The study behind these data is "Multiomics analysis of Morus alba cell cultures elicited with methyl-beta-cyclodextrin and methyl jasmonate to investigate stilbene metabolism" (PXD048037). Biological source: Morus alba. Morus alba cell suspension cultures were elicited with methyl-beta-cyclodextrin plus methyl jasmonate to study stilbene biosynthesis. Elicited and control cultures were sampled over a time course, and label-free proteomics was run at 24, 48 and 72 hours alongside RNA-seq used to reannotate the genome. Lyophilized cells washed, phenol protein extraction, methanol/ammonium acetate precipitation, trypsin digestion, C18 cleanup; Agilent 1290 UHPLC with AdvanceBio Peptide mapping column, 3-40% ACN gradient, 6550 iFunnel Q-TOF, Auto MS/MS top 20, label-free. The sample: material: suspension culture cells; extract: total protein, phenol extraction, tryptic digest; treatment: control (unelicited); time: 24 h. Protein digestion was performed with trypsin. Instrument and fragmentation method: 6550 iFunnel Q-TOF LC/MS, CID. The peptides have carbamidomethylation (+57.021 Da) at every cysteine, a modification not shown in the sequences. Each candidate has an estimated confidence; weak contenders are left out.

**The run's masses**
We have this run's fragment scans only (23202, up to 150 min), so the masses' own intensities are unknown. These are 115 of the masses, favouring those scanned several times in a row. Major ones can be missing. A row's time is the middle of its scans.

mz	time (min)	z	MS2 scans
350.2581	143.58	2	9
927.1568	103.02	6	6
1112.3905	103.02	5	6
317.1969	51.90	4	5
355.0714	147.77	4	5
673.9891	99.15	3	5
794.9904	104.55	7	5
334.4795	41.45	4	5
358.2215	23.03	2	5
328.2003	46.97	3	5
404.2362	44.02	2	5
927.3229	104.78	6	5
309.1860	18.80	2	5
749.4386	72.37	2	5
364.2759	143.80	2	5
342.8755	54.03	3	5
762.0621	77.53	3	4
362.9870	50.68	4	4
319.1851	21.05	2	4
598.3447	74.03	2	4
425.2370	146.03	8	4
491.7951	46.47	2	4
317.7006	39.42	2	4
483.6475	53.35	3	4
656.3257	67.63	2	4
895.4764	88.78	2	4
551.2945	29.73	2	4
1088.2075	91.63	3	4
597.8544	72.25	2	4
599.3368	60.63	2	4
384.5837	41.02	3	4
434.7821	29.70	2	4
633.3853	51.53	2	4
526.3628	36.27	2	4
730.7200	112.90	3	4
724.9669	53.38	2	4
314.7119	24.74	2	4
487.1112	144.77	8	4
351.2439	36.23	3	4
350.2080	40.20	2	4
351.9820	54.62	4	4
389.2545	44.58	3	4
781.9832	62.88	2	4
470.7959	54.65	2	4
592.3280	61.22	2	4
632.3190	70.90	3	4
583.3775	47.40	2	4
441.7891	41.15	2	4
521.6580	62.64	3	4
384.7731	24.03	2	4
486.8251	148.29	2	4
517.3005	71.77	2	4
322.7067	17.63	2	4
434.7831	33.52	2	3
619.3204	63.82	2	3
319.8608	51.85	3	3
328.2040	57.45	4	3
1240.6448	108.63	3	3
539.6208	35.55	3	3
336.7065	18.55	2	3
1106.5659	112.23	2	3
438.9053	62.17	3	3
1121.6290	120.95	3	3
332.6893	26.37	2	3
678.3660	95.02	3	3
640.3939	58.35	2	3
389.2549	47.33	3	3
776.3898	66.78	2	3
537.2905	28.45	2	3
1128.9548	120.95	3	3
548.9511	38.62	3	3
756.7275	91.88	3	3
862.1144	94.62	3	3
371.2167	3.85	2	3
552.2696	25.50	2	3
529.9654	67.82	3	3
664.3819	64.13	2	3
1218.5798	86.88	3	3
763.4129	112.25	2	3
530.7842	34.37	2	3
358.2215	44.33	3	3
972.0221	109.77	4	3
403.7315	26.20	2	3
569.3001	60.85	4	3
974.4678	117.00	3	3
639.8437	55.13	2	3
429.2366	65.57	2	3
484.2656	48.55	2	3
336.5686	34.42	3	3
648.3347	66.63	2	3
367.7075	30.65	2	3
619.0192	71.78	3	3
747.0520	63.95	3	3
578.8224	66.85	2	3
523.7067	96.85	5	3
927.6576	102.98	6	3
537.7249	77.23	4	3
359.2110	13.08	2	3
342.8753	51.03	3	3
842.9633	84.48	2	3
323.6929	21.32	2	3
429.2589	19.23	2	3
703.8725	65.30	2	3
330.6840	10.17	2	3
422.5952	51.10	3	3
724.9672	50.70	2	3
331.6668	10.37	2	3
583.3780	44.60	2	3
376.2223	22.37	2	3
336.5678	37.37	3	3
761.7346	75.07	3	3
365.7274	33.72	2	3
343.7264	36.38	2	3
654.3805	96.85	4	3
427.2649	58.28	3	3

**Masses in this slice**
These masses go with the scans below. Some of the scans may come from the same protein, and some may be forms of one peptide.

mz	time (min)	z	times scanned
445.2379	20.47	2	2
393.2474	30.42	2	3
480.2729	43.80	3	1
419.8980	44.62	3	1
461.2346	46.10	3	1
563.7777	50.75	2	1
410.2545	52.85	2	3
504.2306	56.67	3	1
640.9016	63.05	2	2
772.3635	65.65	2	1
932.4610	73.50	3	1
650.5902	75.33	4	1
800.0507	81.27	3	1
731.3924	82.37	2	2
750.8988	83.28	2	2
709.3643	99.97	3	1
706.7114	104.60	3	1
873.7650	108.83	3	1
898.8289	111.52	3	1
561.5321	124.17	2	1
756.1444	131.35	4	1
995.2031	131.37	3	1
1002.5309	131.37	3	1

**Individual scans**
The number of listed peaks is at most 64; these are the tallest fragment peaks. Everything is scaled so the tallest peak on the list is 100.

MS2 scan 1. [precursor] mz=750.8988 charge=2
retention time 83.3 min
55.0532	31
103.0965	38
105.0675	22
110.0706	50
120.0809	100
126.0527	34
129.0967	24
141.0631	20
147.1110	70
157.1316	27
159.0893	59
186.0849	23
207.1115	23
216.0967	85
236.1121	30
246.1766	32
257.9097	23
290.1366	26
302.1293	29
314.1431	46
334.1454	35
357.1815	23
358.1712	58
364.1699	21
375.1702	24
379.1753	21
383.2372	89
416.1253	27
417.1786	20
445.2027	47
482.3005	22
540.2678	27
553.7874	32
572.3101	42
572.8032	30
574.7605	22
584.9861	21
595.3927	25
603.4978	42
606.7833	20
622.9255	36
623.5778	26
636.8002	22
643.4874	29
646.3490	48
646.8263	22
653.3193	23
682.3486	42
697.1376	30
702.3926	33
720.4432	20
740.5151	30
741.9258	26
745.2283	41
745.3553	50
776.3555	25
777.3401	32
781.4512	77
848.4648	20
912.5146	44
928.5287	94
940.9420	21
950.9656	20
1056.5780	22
Possible sequences: {"[Gln->pyro-Glu]-QVFSQFGELVHVK": "very high"}
Peak annotations:
* 120.0809 = F immonium
* 928.5287 = y8
* 383.2372 = y3
* 781.4512 = y7
* 147.1110 = y1
* 358.1712 = b3
* 110.0706 = H immonium
* 445.2027 = b4
* 572.3101 = y10^2
* 777.3401 = b7
* 246.1766 = y2
* 595.3927 = y5
* 482.3005 = y4
* 1056.5780 = y9

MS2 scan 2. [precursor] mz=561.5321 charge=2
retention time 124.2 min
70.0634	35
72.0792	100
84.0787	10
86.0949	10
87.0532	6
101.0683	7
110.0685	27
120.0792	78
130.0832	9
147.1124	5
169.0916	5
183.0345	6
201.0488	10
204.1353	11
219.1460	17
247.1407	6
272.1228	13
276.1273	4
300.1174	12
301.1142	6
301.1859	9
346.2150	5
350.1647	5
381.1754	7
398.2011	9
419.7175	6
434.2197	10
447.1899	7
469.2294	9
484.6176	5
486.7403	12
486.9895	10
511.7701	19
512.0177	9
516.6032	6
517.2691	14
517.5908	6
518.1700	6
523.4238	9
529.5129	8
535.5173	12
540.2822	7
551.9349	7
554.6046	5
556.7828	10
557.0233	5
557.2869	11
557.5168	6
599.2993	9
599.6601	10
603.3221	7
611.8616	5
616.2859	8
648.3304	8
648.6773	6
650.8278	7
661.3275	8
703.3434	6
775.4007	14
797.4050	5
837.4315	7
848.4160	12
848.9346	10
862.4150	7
Possible sequences: not identified

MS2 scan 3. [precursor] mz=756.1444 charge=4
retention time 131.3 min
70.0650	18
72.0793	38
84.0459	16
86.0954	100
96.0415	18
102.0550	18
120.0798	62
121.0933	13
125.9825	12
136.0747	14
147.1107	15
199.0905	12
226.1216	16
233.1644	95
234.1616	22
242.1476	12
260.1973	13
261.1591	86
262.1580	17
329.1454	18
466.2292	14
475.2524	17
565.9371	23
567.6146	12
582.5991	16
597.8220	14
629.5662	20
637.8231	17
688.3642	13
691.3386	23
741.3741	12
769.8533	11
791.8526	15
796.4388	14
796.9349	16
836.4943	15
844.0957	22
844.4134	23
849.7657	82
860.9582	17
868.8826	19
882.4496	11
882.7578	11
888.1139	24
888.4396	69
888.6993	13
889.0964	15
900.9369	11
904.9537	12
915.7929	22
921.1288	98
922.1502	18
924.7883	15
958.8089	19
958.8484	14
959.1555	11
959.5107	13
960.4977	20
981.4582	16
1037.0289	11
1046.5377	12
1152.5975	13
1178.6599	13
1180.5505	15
Possible sequences: {"FLVDPQTEGIILIGEIGGTAEEDAAALIK with a potassium ion in place of a proton (+37.956 Da) (unlocalised)": "low"}
Peak annotations:
* 86.0954 = L/I immonium
* 233.1644 = a2
* 261.1591 = b2
* 120.0798 = F immonium
* 72.0793 = V immonium
* 70.0650 = P immonium
* 102.0550 = E immonium
* 329.1454 = DAAA internal
* 475.2524 = b4
* 147.1107 = y1
* 260.1973 = y2
* 959.5107 = y9
* 1152.5975 = y23-18^2
* 1046.5377 = y21^2
* 904.9537 = y18^2

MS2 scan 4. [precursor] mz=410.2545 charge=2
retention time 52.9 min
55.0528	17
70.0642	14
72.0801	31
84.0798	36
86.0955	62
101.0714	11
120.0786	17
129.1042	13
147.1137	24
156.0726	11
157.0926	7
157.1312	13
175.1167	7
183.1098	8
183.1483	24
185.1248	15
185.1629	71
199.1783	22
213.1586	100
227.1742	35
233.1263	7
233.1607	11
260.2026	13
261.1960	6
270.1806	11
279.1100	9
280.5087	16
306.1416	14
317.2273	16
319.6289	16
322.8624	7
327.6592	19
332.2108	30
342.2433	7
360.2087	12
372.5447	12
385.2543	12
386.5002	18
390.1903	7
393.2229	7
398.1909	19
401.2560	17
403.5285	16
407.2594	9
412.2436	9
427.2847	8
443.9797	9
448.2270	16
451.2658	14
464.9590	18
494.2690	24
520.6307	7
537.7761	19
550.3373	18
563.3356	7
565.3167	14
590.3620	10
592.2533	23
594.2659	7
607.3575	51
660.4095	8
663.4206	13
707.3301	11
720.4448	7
Possible sequences: {"VLLTAFR": "high"}
Peak annotations:
* 213.1586 = b2
* 185.1629 = a2
* 86.0955 = L/I immonium
* 607.3575 = y5
* 72.0801 = V immonium
* 494.2690 = y4
* 120.0786 = F immonium
* 401.2560 = precursor-18^2
* 427.2847 = b4
* 175.1167 = y1
* 720.4448 = y6
* 393.2229 = y3

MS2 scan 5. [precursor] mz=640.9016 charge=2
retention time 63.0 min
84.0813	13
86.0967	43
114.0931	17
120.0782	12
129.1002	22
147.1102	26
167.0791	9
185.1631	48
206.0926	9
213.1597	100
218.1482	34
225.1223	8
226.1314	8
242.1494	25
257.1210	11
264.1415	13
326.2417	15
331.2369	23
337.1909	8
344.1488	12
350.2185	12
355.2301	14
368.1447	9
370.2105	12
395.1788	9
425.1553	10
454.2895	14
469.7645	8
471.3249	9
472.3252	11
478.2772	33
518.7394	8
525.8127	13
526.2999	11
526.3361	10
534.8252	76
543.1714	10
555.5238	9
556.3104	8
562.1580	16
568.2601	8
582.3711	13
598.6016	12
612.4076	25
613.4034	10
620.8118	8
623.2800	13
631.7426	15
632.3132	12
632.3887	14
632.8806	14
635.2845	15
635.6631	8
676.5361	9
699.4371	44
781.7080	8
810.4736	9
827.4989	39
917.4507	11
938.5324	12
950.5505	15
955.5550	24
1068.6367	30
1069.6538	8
Possible sequences: {"VLLQQSPLALAK": "very high"}
Peak annotations:
* 213.1597 = b2
* 534.8252 = y10^2
* 185.1631 = a2
* 699.4371 = y7
* 86.0967 = L/I immonium
* 827.4989 = y8
* 218.1482 = y2
* 478.2772 = y9^2
* 1068.6367 = y10
* 147.1102 = y1
* 612.4076 = y6
* 242.1494 = LQ internal
* 955.5550 = y9
* 331.2369 = y3
* 129.1002 = y1-18
* 950.5505 = b9
* 326.2417 = b3
* 355.2301 = LLQ internal
* 632.3887 = precursor-17^2
* 525.8127 = y10-18^2
* 84.0813 = K-17 immonium
* 582.3711 = b5
* 350.2185 = y7^2
* 938.5324 = y9-17
* 257.1210 = QQ internal
* 810.4736 = y8-17
* 469.7645 = y9-17^2

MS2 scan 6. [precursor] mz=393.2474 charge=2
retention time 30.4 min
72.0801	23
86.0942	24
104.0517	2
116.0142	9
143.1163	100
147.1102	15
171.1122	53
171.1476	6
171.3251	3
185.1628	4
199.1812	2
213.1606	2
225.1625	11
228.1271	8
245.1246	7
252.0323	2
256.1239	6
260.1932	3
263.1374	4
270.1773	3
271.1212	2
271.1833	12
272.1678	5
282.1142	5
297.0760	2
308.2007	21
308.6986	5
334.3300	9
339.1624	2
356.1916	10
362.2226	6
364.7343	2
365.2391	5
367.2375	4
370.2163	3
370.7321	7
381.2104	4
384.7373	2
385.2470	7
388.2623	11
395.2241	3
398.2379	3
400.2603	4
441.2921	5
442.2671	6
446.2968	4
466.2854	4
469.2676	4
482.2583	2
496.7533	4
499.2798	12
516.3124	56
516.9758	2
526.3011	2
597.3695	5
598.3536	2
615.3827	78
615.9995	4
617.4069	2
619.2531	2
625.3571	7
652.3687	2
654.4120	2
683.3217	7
Possible sequences: {"GLVQQLK": "very high"}
Peak annotations:
* 143.1163 = a2
* 615.3827 = y5
* 516.3124 = y4
* 171.1122 = b2
* 86.0942 = L/I immonium
* 72.0801 = V immonium
* 308.2007 = y5^2
* 147.1102 = y1
* 499.2798 = y4-17
* 388.2623 = y3
* 356.1916 = VQQ internal
* 185.1628 = LV-28 internal
* 381.2104 = b4-17
* 270.1773 = b3
* 260.1932 = y2
* 398.2379 = b4
* 598.3536 = y5-17
* 526.3011 = b5
* 364.7343 = y6^2
* 384.7373 = precursor-17^2
* 213.1606 = LV internal

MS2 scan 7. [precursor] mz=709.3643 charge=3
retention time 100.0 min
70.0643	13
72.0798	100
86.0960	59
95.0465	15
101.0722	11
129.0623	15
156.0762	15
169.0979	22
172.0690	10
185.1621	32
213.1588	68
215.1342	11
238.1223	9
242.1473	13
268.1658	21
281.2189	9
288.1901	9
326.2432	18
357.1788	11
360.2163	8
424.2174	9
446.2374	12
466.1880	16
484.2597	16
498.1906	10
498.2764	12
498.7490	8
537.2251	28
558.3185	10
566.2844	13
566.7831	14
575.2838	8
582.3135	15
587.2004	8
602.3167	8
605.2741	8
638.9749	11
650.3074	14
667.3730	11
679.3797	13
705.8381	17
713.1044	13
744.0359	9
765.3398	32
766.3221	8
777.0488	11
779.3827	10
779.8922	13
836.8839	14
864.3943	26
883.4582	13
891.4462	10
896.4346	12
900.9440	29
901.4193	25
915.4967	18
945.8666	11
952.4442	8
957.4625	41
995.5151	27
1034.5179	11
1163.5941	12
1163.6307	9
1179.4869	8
Possible sequences: unknown

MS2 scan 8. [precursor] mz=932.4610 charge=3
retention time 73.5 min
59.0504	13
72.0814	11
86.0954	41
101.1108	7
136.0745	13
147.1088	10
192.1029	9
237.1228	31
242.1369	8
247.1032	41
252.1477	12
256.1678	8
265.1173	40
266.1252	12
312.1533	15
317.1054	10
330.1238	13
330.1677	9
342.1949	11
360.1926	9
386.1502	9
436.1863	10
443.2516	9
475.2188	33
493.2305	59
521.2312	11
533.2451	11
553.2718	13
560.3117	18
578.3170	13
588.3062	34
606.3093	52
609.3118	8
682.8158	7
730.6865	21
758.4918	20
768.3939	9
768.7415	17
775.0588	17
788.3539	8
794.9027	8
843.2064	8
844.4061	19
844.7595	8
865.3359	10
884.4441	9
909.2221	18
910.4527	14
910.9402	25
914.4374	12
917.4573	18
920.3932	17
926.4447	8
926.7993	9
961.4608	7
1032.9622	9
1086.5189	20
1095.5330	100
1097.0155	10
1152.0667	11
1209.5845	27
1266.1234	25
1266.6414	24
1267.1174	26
Possible sequences: {"YTIDLPSSVSEIKPGQDVTMVTDDGK": "low"}
Peak annotations:
* 1095.5330 = y21^2
* 493.2305 = b4
* 606.3093 = b5
* 247.1032 = b2-18
* 86.0954 = L/I immonium
* 265.1173 = b2
* 588.3062 = b5-18
* 475.2188 = b4-18
* 237.1228 = a2
* 1209.5845 = y23^2
* 1266.1234 = y24^2
* 1086.5189 = y21-18^2
* 312.1533 = TID-18 internal
* 910.4527 = y17^2
* 578.3170 = a5
* 136.0745 = Y immonium
* 1152.0667 = y22^2
* 72.0814 = V immonium
* 360.1926 = b3-18
* 330.1677 = TID internal
* 443.2516 = TIDL internal
* 926.7993 = precursor-17^3
* 926.4447 = precursor-18^3

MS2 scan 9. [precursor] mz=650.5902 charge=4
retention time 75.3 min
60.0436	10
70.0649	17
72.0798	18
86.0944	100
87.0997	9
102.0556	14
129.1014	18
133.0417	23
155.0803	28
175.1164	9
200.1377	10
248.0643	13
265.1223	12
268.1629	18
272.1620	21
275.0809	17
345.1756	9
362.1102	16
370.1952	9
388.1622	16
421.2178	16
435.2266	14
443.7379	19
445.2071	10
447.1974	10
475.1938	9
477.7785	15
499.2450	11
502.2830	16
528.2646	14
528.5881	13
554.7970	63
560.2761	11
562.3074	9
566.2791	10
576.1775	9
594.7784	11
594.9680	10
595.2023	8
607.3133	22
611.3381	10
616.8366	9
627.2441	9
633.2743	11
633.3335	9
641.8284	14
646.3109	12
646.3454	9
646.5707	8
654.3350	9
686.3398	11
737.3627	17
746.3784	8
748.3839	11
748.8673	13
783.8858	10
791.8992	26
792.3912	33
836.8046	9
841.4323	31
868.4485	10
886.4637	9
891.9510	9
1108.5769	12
Possible sequences: {"ESKPVYISISCNLPGIPHPTFSR": "high"}
Peak annotations:
* 86.0944 = L/I immonium
* 554.7970 = y10^2
* 841.4323 = y7
* 155.0803 = PG internal
* 791.8992 = y14^2
* 133.0417 = C(cam) immonium
* 607.3133 = y5
* 443.7379 = b8-18^2
* 72.0798 = V immonium
* 268.1629 = LPG internal
* 275.0809 = CN internal
* 737.3627 = b13-18^2
* 70.0649 = P immonium
* 362.1102 = SCN internal
* 421.2178 = y7^2
* 388.1622 = CNL internal
* 102.0556 = a1
* 528.2646 = y14^3
* 1108.5769 = y10
* 686.3398 = b6-18
* 748.3839 = y13^2
* 499.2450 = y13^3
* 60.0436 = S immonium
* 594.9680 = y16^3
* 611.3381 = y11^2
* 475.1938 = ISCN internal
* 345.1756 = b3
* 175.1164 = y1
* 891.9510 = y16^2
* 370.1952 = y10^3
* 886.4637 = b8-18
* 746.3784 = b13^2

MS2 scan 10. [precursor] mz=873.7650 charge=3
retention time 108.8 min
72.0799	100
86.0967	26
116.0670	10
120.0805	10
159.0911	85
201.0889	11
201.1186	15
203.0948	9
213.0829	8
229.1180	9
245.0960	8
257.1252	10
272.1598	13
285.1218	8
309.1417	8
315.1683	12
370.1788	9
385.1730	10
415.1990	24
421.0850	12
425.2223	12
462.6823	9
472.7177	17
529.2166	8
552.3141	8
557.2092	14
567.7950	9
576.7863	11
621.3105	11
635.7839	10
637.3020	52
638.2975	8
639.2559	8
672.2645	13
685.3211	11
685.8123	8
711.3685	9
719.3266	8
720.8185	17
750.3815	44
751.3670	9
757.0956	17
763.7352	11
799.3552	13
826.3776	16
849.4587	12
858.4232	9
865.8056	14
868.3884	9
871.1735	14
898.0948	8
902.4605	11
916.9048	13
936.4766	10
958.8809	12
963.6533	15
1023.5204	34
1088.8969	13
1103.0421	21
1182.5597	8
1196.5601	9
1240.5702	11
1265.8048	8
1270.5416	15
Possible sequences: {"DIWPSNEEVAEVVQSSVLPDMFK": "high"}
Peak annotations:
* 72.0799 = V immonium
* 159.0911 = W immonium
* 637.3020 = y5
* 750.3815 = y6
* 1023.5204 = y9
* 86.0967 = L/I immonium
* 415.1990 = b3
* 1103.0421 = y20^2
* 1270.5416 = b11
* 425.2223 = y3
* 315.1683 = VQS internal
* 849.4587 = y7
* 201.0889 = AE internal
* 120.0805 = F immonium
* 936.4766 = y8
* 229.1180 = b2

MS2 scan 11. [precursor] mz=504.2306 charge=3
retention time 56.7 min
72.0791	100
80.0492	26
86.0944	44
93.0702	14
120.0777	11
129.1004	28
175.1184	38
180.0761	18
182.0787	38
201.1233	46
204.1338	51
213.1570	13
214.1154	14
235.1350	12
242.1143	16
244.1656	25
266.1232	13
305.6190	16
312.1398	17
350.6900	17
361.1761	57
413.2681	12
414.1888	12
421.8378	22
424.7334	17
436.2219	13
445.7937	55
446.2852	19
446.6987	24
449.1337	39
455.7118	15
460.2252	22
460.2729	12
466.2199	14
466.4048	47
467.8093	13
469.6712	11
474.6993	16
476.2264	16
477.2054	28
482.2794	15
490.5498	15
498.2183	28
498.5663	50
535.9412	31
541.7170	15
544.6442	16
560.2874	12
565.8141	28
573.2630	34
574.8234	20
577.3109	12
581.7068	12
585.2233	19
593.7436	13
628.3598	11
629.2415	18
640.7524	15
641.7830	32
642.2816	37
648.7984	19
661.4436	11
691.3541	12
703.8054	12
Possible sequences: none found

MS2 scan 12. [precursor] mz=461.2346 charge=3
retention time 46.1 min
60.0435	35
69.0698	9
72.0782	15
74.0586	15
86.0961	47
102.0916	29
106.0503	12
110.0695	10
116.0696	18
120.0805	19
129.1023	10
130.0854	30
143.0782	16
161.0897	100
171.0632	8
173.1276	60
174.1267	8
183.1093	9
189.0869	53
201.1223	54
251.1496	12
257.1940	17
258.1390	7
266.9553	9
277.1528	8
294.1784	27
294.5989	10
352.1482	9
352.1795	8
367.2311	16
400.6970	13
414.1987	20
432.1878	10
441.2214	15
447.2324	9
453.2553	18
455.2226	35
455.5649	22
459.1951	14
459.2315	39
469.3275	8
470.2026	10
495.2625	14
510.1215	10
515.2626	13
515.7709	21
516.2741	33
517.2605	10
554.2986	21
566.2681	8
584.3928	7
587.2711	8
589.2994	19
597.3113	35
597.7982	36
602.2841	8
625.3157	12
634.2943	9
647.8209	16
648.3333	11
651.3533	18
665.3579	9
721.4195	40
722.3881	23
Possible sequences: {"STYIHEPPYFK": "very high"}
Peak annotations:
* 161.0897 = a2
* 189.0869 = b2
* 86.0961 = L/I immonium
* 459.2315 = y7^2
* 597.3113 = y9^2
* 455.2226 = precursor-18^3
* 60.0435 = a1
* 130.0854 = y1-17
* 294.1784 = y2
* 515.7709 = y8^2
* 554.2986 = y4
* 120.0805 = F immonium
* 651.3533 = y5
* 647.8209 = y10^2
* 74.0586 = y1^2
* 515.2626 = TYIH internal
* 251.1496 = IH internal
* 129.1023 = y1-18
* 110.0695 = H immonium
* 352.1482 = b3
* 447.2324 = b4-18
* 277.1528 = y2-17
* 602.2841 = b5

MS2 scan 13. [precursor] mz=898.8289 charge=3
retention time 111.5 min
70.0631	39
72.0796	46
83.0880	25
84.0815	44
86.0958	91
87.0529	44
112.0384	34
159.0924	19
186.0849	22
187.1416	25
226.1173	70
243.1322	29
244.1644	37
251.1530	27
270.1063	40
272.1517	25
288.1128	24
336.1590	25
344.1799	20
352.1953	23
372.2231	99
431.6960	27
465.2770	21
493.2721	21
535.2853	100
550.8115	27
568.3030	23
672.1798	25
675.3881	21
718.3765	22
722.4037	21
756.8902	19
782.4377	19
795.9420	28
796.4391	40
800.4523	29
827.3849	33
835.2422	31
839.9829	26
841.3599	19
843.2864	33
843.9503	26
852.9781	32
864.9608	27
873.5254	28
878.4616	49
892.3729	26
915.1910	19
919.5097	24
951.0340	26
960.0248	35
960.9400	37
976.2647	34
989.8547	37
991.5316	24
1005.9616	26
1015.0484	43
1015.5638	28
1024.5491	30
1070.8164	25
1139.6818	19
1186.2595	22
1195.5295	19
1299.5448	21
Possible sequences: {"HLTLPSPPTGVFTLEILTEIYPQK": "high"}
Peak annotations:
* 535.2853 = y4
* 372.2231 = y3
* 86.0958 = L/I immonium
* 878.4616 = y7
* 72.0796 = V immonium
* 84.0815 = K-17 immonium
* 1015.0484 = b19-18^2
* 796.4391 = b15^2 M+1
* 70.0631 = P immonium
* 795.9420 = b15^2
* 550.8115 = b11^2
* 251.1530 = b2
* 991.5316 = y8
* 352.1953 = b3
* 465.2770 = b4
* 722.4037 = b14-18^2
* 344.1799 = TLE internal

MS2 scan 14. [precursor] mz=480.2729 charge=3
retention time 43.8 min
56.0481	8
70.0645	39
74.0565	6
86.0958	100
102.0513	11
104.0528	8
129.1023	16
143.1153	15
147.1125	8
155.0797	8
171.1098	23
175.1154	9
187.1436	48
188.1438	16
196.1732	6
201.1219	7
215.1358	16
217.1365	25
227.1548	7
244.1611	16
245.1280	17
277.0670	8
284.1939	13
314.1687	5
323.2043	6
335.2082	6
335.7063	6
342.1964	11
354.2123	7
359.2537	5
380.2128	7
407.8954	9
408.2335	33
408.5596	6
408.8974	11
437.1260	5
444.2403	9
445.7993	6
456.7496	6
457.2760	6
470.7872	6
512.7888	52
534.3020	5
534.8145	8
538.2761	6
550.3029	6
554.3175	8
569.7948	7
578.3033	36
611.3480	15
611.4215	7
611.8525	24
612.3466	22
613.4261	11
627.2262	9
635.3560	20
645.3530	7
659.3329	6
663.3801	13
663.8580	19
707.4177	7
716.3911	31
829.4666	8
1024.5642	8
Possible sequences: {"IGIMPGYIHKPGR": "high"}
Peak annotations:
* 86.0958 = L/I immonium
* 512.7888 = y9^2
* 70.0645 = P immonium
* 578.3033 = y10^2
* 171.1098 = b2
* 143.1153 = a2
* 284.1939 = b3
* 175.1154 = y1
* 1024.5642 = y9
* 104.0528 = M immonium
* 569.7948 = y10-17^2
* 707.4177 = y6
* 354.2123 = y6^2
* 457.2760 = y4

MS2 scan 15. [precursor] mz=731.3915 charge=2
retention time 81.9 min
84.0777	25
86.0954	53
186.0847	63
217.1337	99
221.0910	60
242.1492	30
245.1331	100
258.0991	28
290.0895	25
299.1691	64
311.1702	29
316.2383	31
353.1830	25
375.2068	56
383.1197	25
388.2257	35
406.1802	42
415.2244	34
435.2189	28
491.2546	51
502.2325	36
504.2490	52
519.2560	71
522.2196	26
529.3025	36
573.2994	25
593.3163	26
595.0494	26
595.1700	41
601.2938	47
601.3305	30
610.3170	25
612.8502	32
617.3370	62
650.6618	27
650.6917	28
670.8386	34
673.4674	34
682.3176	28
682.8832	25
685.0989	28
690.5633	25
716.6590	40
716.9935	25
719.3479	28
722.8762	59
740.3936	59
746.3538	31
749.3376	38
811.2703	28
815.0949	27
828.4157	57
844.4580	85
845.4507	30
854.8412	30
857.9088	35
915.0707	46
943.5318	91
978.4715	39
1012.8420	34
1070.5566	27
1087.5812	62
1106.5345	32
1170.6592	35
Possible sequences: {"GYANLVNLIEPMK": "very high"}
Peak annotations:
* 943.5318 = y8
* 844.4580 = y7
* 519.2560 = b5
* 1087.5812 = b10
* 617.3370 = y5
* 221.0910 = b2
* 722.8762 = precursor-17^2
* 828.4157 = b8-17
* 375.2068 = y3
* 86.0954 = L/I immonium
* 504.2490 = y4
* 601.2938 = b6-17
* 406.1802 = b4
* 502.2325 = b5-17
* 1170.6592 = y10
* 845.4507 = b8
* 1070.5566 = b10-17

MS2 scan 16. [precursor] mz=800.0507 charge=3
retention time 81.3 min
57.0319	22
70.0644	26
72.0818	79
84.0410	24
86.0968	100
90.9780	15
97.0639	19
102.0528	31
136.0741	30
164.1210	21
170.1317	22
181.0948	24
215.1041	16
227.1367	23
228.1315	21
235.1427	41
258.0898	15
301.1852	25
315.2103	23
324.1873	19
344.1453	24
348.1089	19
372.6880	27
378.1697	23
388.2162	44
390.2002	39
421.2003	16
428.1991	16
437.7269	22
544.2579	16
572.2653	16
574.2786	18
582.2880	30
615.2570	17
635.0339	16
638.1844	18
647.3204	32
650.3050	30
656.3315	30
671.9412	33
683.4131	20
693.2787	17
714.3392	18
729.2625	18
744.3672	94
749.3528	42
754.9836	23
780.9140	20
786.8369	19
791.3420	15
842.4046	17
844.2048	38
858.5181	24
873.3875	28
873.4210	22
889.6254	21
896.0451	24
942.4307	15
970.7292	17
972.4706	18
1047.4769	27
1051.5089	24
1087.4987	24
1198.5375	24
Possible sequences: {"VYSSYLELNLEDVEPCVSGPK": "high"}
Peak annotations:
* 86.0968 = L/I immonium
* 744.3672 = y7
* 72.0818 = V immonium
* 388.2162 = y4
* 235.1427 = a2
* 647.3204 = y6
* 136.0741 = Y immonium
* 372.6880 = y7^2
* 70.0644 = P immonium
* 301.1852 = y3
* 1087.4987 = y10
* 1198.5375 = y11-18
* 1051.5089 = b9-18
* 344.1453 = EDV internal
* 227.1367 = y2-17
* 873.4210 = y8
* 228.1315 = LN internal
* 972.4706 = y9
* 842.4046 = b7
* 428.1991 = y8-18^2
* 544.2579 = y10^2
* 215.1041 = DV internal
* 258.0898 = PC internal

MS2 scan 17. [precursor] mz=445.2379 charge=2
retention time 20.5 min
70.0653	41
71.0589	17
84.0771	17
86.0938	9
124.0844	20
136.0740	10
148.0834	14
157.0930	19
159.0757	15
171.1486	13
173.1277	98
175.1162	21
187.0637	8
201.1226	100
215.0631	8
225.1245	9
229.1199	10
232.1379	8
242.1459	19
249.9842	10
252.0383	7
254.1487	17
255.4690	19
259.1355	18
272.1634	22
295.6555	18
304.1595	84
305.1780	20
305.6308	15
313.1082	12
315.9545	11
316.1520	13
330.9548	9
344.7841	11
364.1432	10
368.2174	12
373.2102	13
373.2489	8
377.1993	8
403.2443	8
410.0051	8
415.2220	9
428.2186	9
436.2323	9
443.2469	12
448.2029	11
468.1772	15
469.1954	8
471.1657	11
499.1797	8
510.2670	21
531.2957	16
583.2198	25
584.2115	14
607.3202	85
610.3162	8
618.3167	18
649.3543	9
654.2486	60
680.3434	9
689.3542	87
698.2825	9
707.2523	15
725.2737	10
Possible sequences: {"SLASEVQR": "high"}
Peak annotations:
* 201.1226 = b2
* 173.1277 = a2
* 689.3542 = y6
* 272.1634 = b3
* 175.1162 = y1
* 618.3167 = y5
* 254.1487 = b3-18
* 531.2957 = y4
* 86.0938 = L/I immonium
* 436.2323 = precursor-18^2

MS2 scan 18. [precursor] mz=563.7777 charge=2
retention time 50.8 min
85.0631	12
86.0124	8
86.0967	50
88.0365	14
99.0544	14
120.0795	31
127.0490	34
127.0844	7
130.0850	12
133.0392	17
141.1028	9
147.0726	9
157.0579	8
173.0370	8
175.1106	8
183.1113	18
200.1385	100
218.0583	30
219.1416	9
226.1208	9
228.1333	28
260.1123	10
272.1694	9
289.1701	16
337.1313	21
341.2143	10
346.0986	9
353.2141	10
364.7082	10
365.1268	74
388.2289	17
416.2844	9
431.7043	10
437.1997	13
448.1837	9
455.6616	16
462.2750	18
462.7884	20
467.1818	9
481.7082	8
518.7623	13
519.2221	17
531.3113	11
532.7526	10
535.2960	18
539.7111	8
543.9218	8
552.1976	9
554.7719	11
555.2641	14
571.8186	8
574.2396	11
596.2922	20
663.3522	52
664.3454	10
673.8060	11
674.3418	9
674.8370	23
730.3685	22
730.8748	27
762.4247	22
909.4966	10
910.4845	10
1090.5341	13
Possible sequences: {"CGFVQFVNR": "very high"}
Peak annotations:
* 365.1268 = b3
* 663.3522 = y5
* 120.0795 = F immonium
* 218.0583 = b2
* 762.4247 = y6
* 337.1313 = a3
* 535.2960 = y4
* 388.2289 = y3
* 555.2641 = precursor-17^2
* 574.2396 = b5-18
* 554.7719 = precursor-18^2
* 909.4966 = y7

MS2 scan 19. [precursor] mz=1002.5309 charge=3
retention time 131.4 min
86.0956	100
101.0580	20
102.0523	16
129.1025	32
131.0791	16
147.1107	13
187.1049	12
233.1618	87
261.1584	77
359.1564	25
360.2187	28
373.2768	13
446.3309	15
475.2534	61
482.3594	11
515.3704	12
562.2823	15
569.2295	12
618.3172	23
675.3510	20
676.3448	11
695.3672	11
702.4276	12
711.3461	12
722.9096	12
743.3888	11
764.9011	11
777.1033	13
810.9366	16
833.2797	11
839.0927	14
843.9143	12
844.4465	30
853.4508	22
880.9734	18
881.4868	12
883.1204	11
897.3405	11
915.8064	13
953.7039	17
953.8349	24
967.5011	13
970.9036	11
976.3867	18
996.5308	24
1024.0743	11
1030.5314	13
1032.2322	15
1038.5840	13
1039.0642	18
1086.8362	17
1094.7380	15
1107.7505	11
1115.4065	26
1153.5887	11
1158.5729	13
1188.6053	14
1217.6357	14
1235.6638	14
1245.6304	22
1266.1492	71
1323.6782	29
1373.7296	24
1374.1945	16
Possible sequences: {"FLVDPQTEGIILIGEIGGTAEEDAAALIK, carrying a sodium ion in place of a proton (+21.982 Da) at an undetermined site": "low"}
Peak annotations:
* 86.0956 = L/I immonium
* 233.1618 = a2
* 261.1584 = b2
* 1266.1492 = y25^2
* 475.2534 = b4
* 129.1025 = y1-18
* 1323.6782 = y26^2
* 359.1564 = QTE internal
* 996.5308 = precursor-18^3
* 1245.6304 = y13
* 1217.6357 = y24^2
* 1188.6053 = y12
* 373.2768 = y3
* 1038.5840 = y21^2
* 915.8064 = y27^3
* 147.1107 = y1
* 1030.5314 = y10
* 1153.5887 = y23^2

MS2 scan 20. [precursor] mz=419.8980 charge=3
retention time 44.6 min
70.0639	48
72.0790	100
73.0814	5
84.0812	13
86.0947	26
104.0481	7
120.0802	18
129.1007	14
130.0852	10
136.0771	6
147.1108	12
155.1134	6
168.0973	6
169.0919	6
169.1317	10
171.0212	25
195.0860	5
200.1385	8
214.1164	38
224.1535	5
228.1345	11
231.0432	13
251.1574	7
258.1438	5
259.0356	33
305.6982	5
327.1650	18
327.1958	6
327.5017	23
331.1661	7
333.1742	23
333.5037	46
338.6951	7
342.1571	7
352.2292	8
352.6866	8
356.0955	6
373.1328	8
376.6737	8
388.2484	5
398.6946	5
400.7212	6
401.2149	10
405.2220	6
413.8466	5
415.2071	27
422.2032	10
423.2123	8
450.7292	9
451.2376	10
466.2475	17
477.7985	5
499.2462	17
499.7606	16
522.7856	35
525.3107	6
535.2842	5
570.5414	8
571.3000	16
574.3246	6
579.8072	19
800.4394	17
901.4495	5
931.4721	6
Possible sequences: {"VNIMFQHIQK": "very high"}
Peak annotations:
* 72.0790 = V immonium
* 214.1164 = b2
* 522.7856 = y8^2
* 86.0947 = L/I immonium
* 579.8072 = y9^2
* 120.0802 = F immonium
* 466.2475 = y7^2
* 800.4394 = y6
* 571.3000 = y9-17^2
* 129.1007 = y1-18
* 84.0812 = K-17 immonium
* 147.1108 = y1
* 130.0852 = y1-17
* 400.7212 = y6^2
* 525.3107 = y4
* 327.1958 = y5^2
* 931.4721 = y7
* 388.2484 = y3
* 258.1438 = y2-17
* 73.0814 = V immonium M+1

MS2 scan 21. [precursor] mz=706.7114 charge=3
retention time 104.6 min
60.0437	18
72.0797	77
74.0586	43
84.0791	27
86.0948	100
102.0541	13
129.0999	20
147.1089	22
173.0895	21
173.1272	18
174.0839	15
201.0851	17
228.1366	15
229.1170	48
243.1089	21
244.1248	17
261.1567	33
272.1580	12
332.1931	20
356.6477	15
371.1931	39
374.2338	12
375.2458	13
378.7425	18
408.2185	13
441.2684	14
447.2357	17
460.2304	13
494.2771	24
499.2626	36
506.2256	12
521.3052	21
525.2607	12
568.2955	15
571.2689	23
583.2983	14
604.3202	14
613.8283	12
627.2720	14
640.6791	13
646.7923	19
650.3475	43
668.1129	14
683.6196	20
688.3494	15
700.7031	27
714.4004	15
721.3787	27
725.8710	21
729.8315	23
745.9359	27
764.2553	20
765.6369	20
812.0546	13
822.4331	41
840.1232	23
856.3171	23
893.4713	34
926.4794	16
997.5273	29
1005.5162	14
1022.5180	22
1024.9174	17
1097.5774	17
Possible sequences: {"LSNQLGLEAAVEATAEFLNK": "very high"}
Peak annotations:
* 86.0948 = L/I immonium
* 72.0797 = V immonium
* 229.1170 = VE internal
* 74.0586 = y1^2
* 650.3475 = y5
* 822.4331 = y7
* 371.1931 = GLEA internal
* 893.4713 = y8
* 261.1567 = y2
* 997.5273 = b10
* 721.3787 = y6
* 700.7031 = precursor-18^3
* 84.0791 = K-17 immonium
* 1022.5180 = y9
* 243.1089 = NQ internal
* 173.0895 = AT internal
* 521.3052 = y4
* 129.0999 = y1-18
* 173.1272 = a2
* 60.0437 = S immonium
* 244.1248 = y2-17
* 201.0851 = EA internal
* 447.2357 = y8^2
* 926.4794 = b9
* 688.3494 = y13-17^2
* 102.0541 = E immonium
* 374.2338 = y3

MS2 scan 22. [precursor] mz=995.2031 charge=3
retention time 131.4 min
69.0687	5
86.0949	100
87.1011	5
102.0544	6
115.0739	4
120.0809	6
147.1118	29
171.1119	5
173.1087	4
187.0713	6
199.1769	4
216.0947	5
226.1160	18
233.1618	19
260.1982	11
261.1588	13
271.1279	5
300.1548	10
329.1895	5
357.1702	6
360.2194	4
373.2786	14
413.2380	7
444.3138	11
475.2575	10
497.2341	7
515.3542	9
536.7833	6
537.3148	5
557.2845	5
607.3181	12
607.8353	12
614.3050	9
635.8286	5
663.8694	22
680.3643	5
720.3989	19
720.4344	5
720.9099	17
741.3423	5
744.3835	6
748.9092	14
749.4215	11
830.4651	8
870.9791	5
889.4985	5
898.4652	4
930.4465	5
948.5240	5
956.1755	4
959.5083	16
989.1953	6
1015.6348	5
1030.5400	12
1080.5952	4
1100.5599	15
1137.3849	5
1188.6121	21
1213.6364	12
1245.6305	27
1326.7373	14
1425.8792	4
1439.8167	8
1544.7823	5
Possible sequences: {"FLVDPQTEGIILIGEIGGTAEEDAAALIK": "very high"}
Peak annotations:
* 86.0949 = L/I immonium
* 147.1118 = y1
* 1245.6305 = y13
* 1188.6121 = y12
* 233.1618 = a2
* 226.1160 = PQ internal
* 959.5083 = y9
* 1100.5599 = b10
* 1326.7373 = b12
* 373.2786 = y3
* 261.1588 = b2
* 1030.5400 = y10
* 1213.6364 = b11
* 444.3138 = y4
* 260.1982 = y2
* 300.1548 = EGI internal
* 475.2575 = b4
* 515.3542 = y5
* 614.3050 = y13-18^2
* 830.4651 = y8
* 1439.8167 = b13
* 413.2380 = EGII internal
* 120.0809 = F immonium
* 744.3835 = y15^2
* 187.0713 = EG internal
* 102.0544 = E immonium
* 989.1953 = precursor-18^3
* 930.4465 = b8
* 171.1119 = GI internal
* 1544.7823 = y16
* 557.2845 = y11-18^2

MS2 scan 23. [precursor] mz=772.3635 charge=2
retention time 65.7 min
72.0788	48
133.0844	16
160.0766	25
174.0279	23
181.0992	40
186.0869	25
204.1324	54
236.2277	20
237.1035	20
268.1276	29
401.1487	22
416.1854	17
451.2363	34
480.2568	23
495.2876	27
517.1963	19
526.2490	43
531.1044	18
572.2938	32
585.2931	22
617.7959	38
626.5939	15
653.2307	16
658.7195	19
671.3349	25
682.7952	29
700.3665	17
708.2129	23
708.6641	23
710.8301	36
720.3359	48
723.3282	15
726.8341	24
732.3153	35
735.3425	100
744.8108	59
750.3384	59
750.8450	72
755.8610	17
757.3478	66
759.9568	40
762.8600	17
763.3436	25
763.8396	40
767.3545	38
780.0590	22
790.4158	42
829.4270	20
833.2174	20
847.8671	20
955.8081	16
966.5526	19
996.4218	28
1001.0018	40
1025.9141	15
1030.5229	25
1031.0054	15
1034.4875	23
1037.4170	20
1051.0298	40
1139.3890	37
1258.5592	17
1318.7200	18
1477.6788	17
Possible sequences: no reliable match

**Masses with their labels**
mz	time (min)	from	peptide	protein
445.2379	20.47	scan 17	SLASEVQR	Rubber elongation factor (C9E7B4)
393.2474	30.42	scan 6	GLVQQLK	Glucosidase 2 subunit beta (W9RVQ3)
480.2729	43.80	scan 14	IGIMPGYIHKPGR	Succinyl-CoA ligase [ADP-forming] subunit alpha-1 (W9QCM0)
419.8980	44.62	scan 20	VNIMFQHIQK	pyruvate decarboxylase (W9QRW2)
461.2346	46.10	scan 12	STYIHEPPYFK	Aconitate hydratase (W9T0N0)
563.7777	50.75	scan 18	CGFVQFVNR	Polyadenylate-binding protein RBP45 (W9QQ20)
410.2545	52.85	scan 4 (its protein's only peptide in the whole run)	VLLTAFR	26S proteasome non-ATPase regulatory subunit RPN12A (W9RWK4) (rests on one peptide)
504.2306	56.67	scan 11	unknown	-
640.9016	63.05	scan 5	VLLQQSPLALAK	Putative Xaa-Pro aminopeptidase P (W9RAY7)
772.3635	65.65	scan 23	unknown	-
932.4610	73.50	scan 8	YTIDLPSSVSEIKPGQDVTMVTDDGK (uncertain)	Aconitate hydratase (W9T0N0), if the peptide is right
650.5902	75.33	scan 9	ESKPVYISISCNLPGIPHPTFSR	pyruvate decarboxylase (W9QRW2)
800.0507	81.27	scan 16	VYSSYLELNLEDVEPCVSGPK	Aconitate hydratase (W9T0N0)
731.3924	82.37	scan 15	GYANLVNLIEPMK	Stress-response A/B barrel domain-containing protein (W9RGC5)
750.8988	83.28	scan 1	[Gln->pyro-Glu]-QVFSQFGELVHVK	Polyadenylate-binding protein RBP45 (W9QQ20)
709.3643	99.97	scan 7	unknown	-
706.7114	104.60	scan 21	LSNQLGLEAAVEATAEFLNK	pyruvate decarboxylase (W9QRW2)
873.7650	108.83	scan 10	DIWPSNEEVAEVVQSSVLPDMFK	Aconitate hydratase (W9T0N0)
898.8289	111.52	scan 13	HLTLPSPPTGVFTLEILTEIYPQK	Aminopeptidase N (W9QHB9)
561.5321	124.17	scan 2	unknown	-
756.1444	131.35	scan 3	FLVDPQTEGIILIGEIGGTAEEDAAALIK with a potassium ion in place of a proton (+37.956 Da) (unlocalised) (only a guess)	Succinyl-CoA ligase [ADP-forming] subunit alpha-1 (W9QCM0), if the peptide is right
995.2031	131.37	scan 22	FLVDPQTEGIILIGEIGGTAEEDAAALIK	Succinyl-CoA ligase [ADP-forming] subunit alpha-1 (W9QCM0)
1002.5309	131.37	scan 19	FLVDPQTEGIILIGEIGGTAEEDAAALIK and a sodium ion in place of a proton (+21.982 Da), position not fixed by the fragments (only a guess)	Succinyl-CoA ligase [ADP-forming] subunit alpha-1 (W9QCM0), if the peptide is right

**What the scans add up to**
- Scans 1 and 18: 2 peptides of Polyadenylate-binding protein RBP45 (L484_017833, W9QQ20, Morus notabilis). These scans cover residues 292-304 and 311-319 of its 543 residues.
- Scans 9, 20 and 21: 3 peptides of pyruvate decarboxylase (L484_012030, W9QRW2, Morus notabilis). These scans cover residues 199-221, 232-251 and 410-419 of its 606 residues.
- Scans 10, 12 and 16: 3 peptides of Aconitate hydratase (L484_026617, W9T0N0, Morus notabilis). These scans cover residues 418-438, 652-674 and 704-714 of its 977 residues. Scan 8 may belong here too.
- Scans 14 and 22: 2 peptides of Succinyl-CoA ligase [ADP-forming] subunit alpha-1 (L484_007391, W9QCM0, Morus notabilis). These scans cover residues 175-187 and 235-263 of its 273 residues. Scans 3 and 19 may belong here too.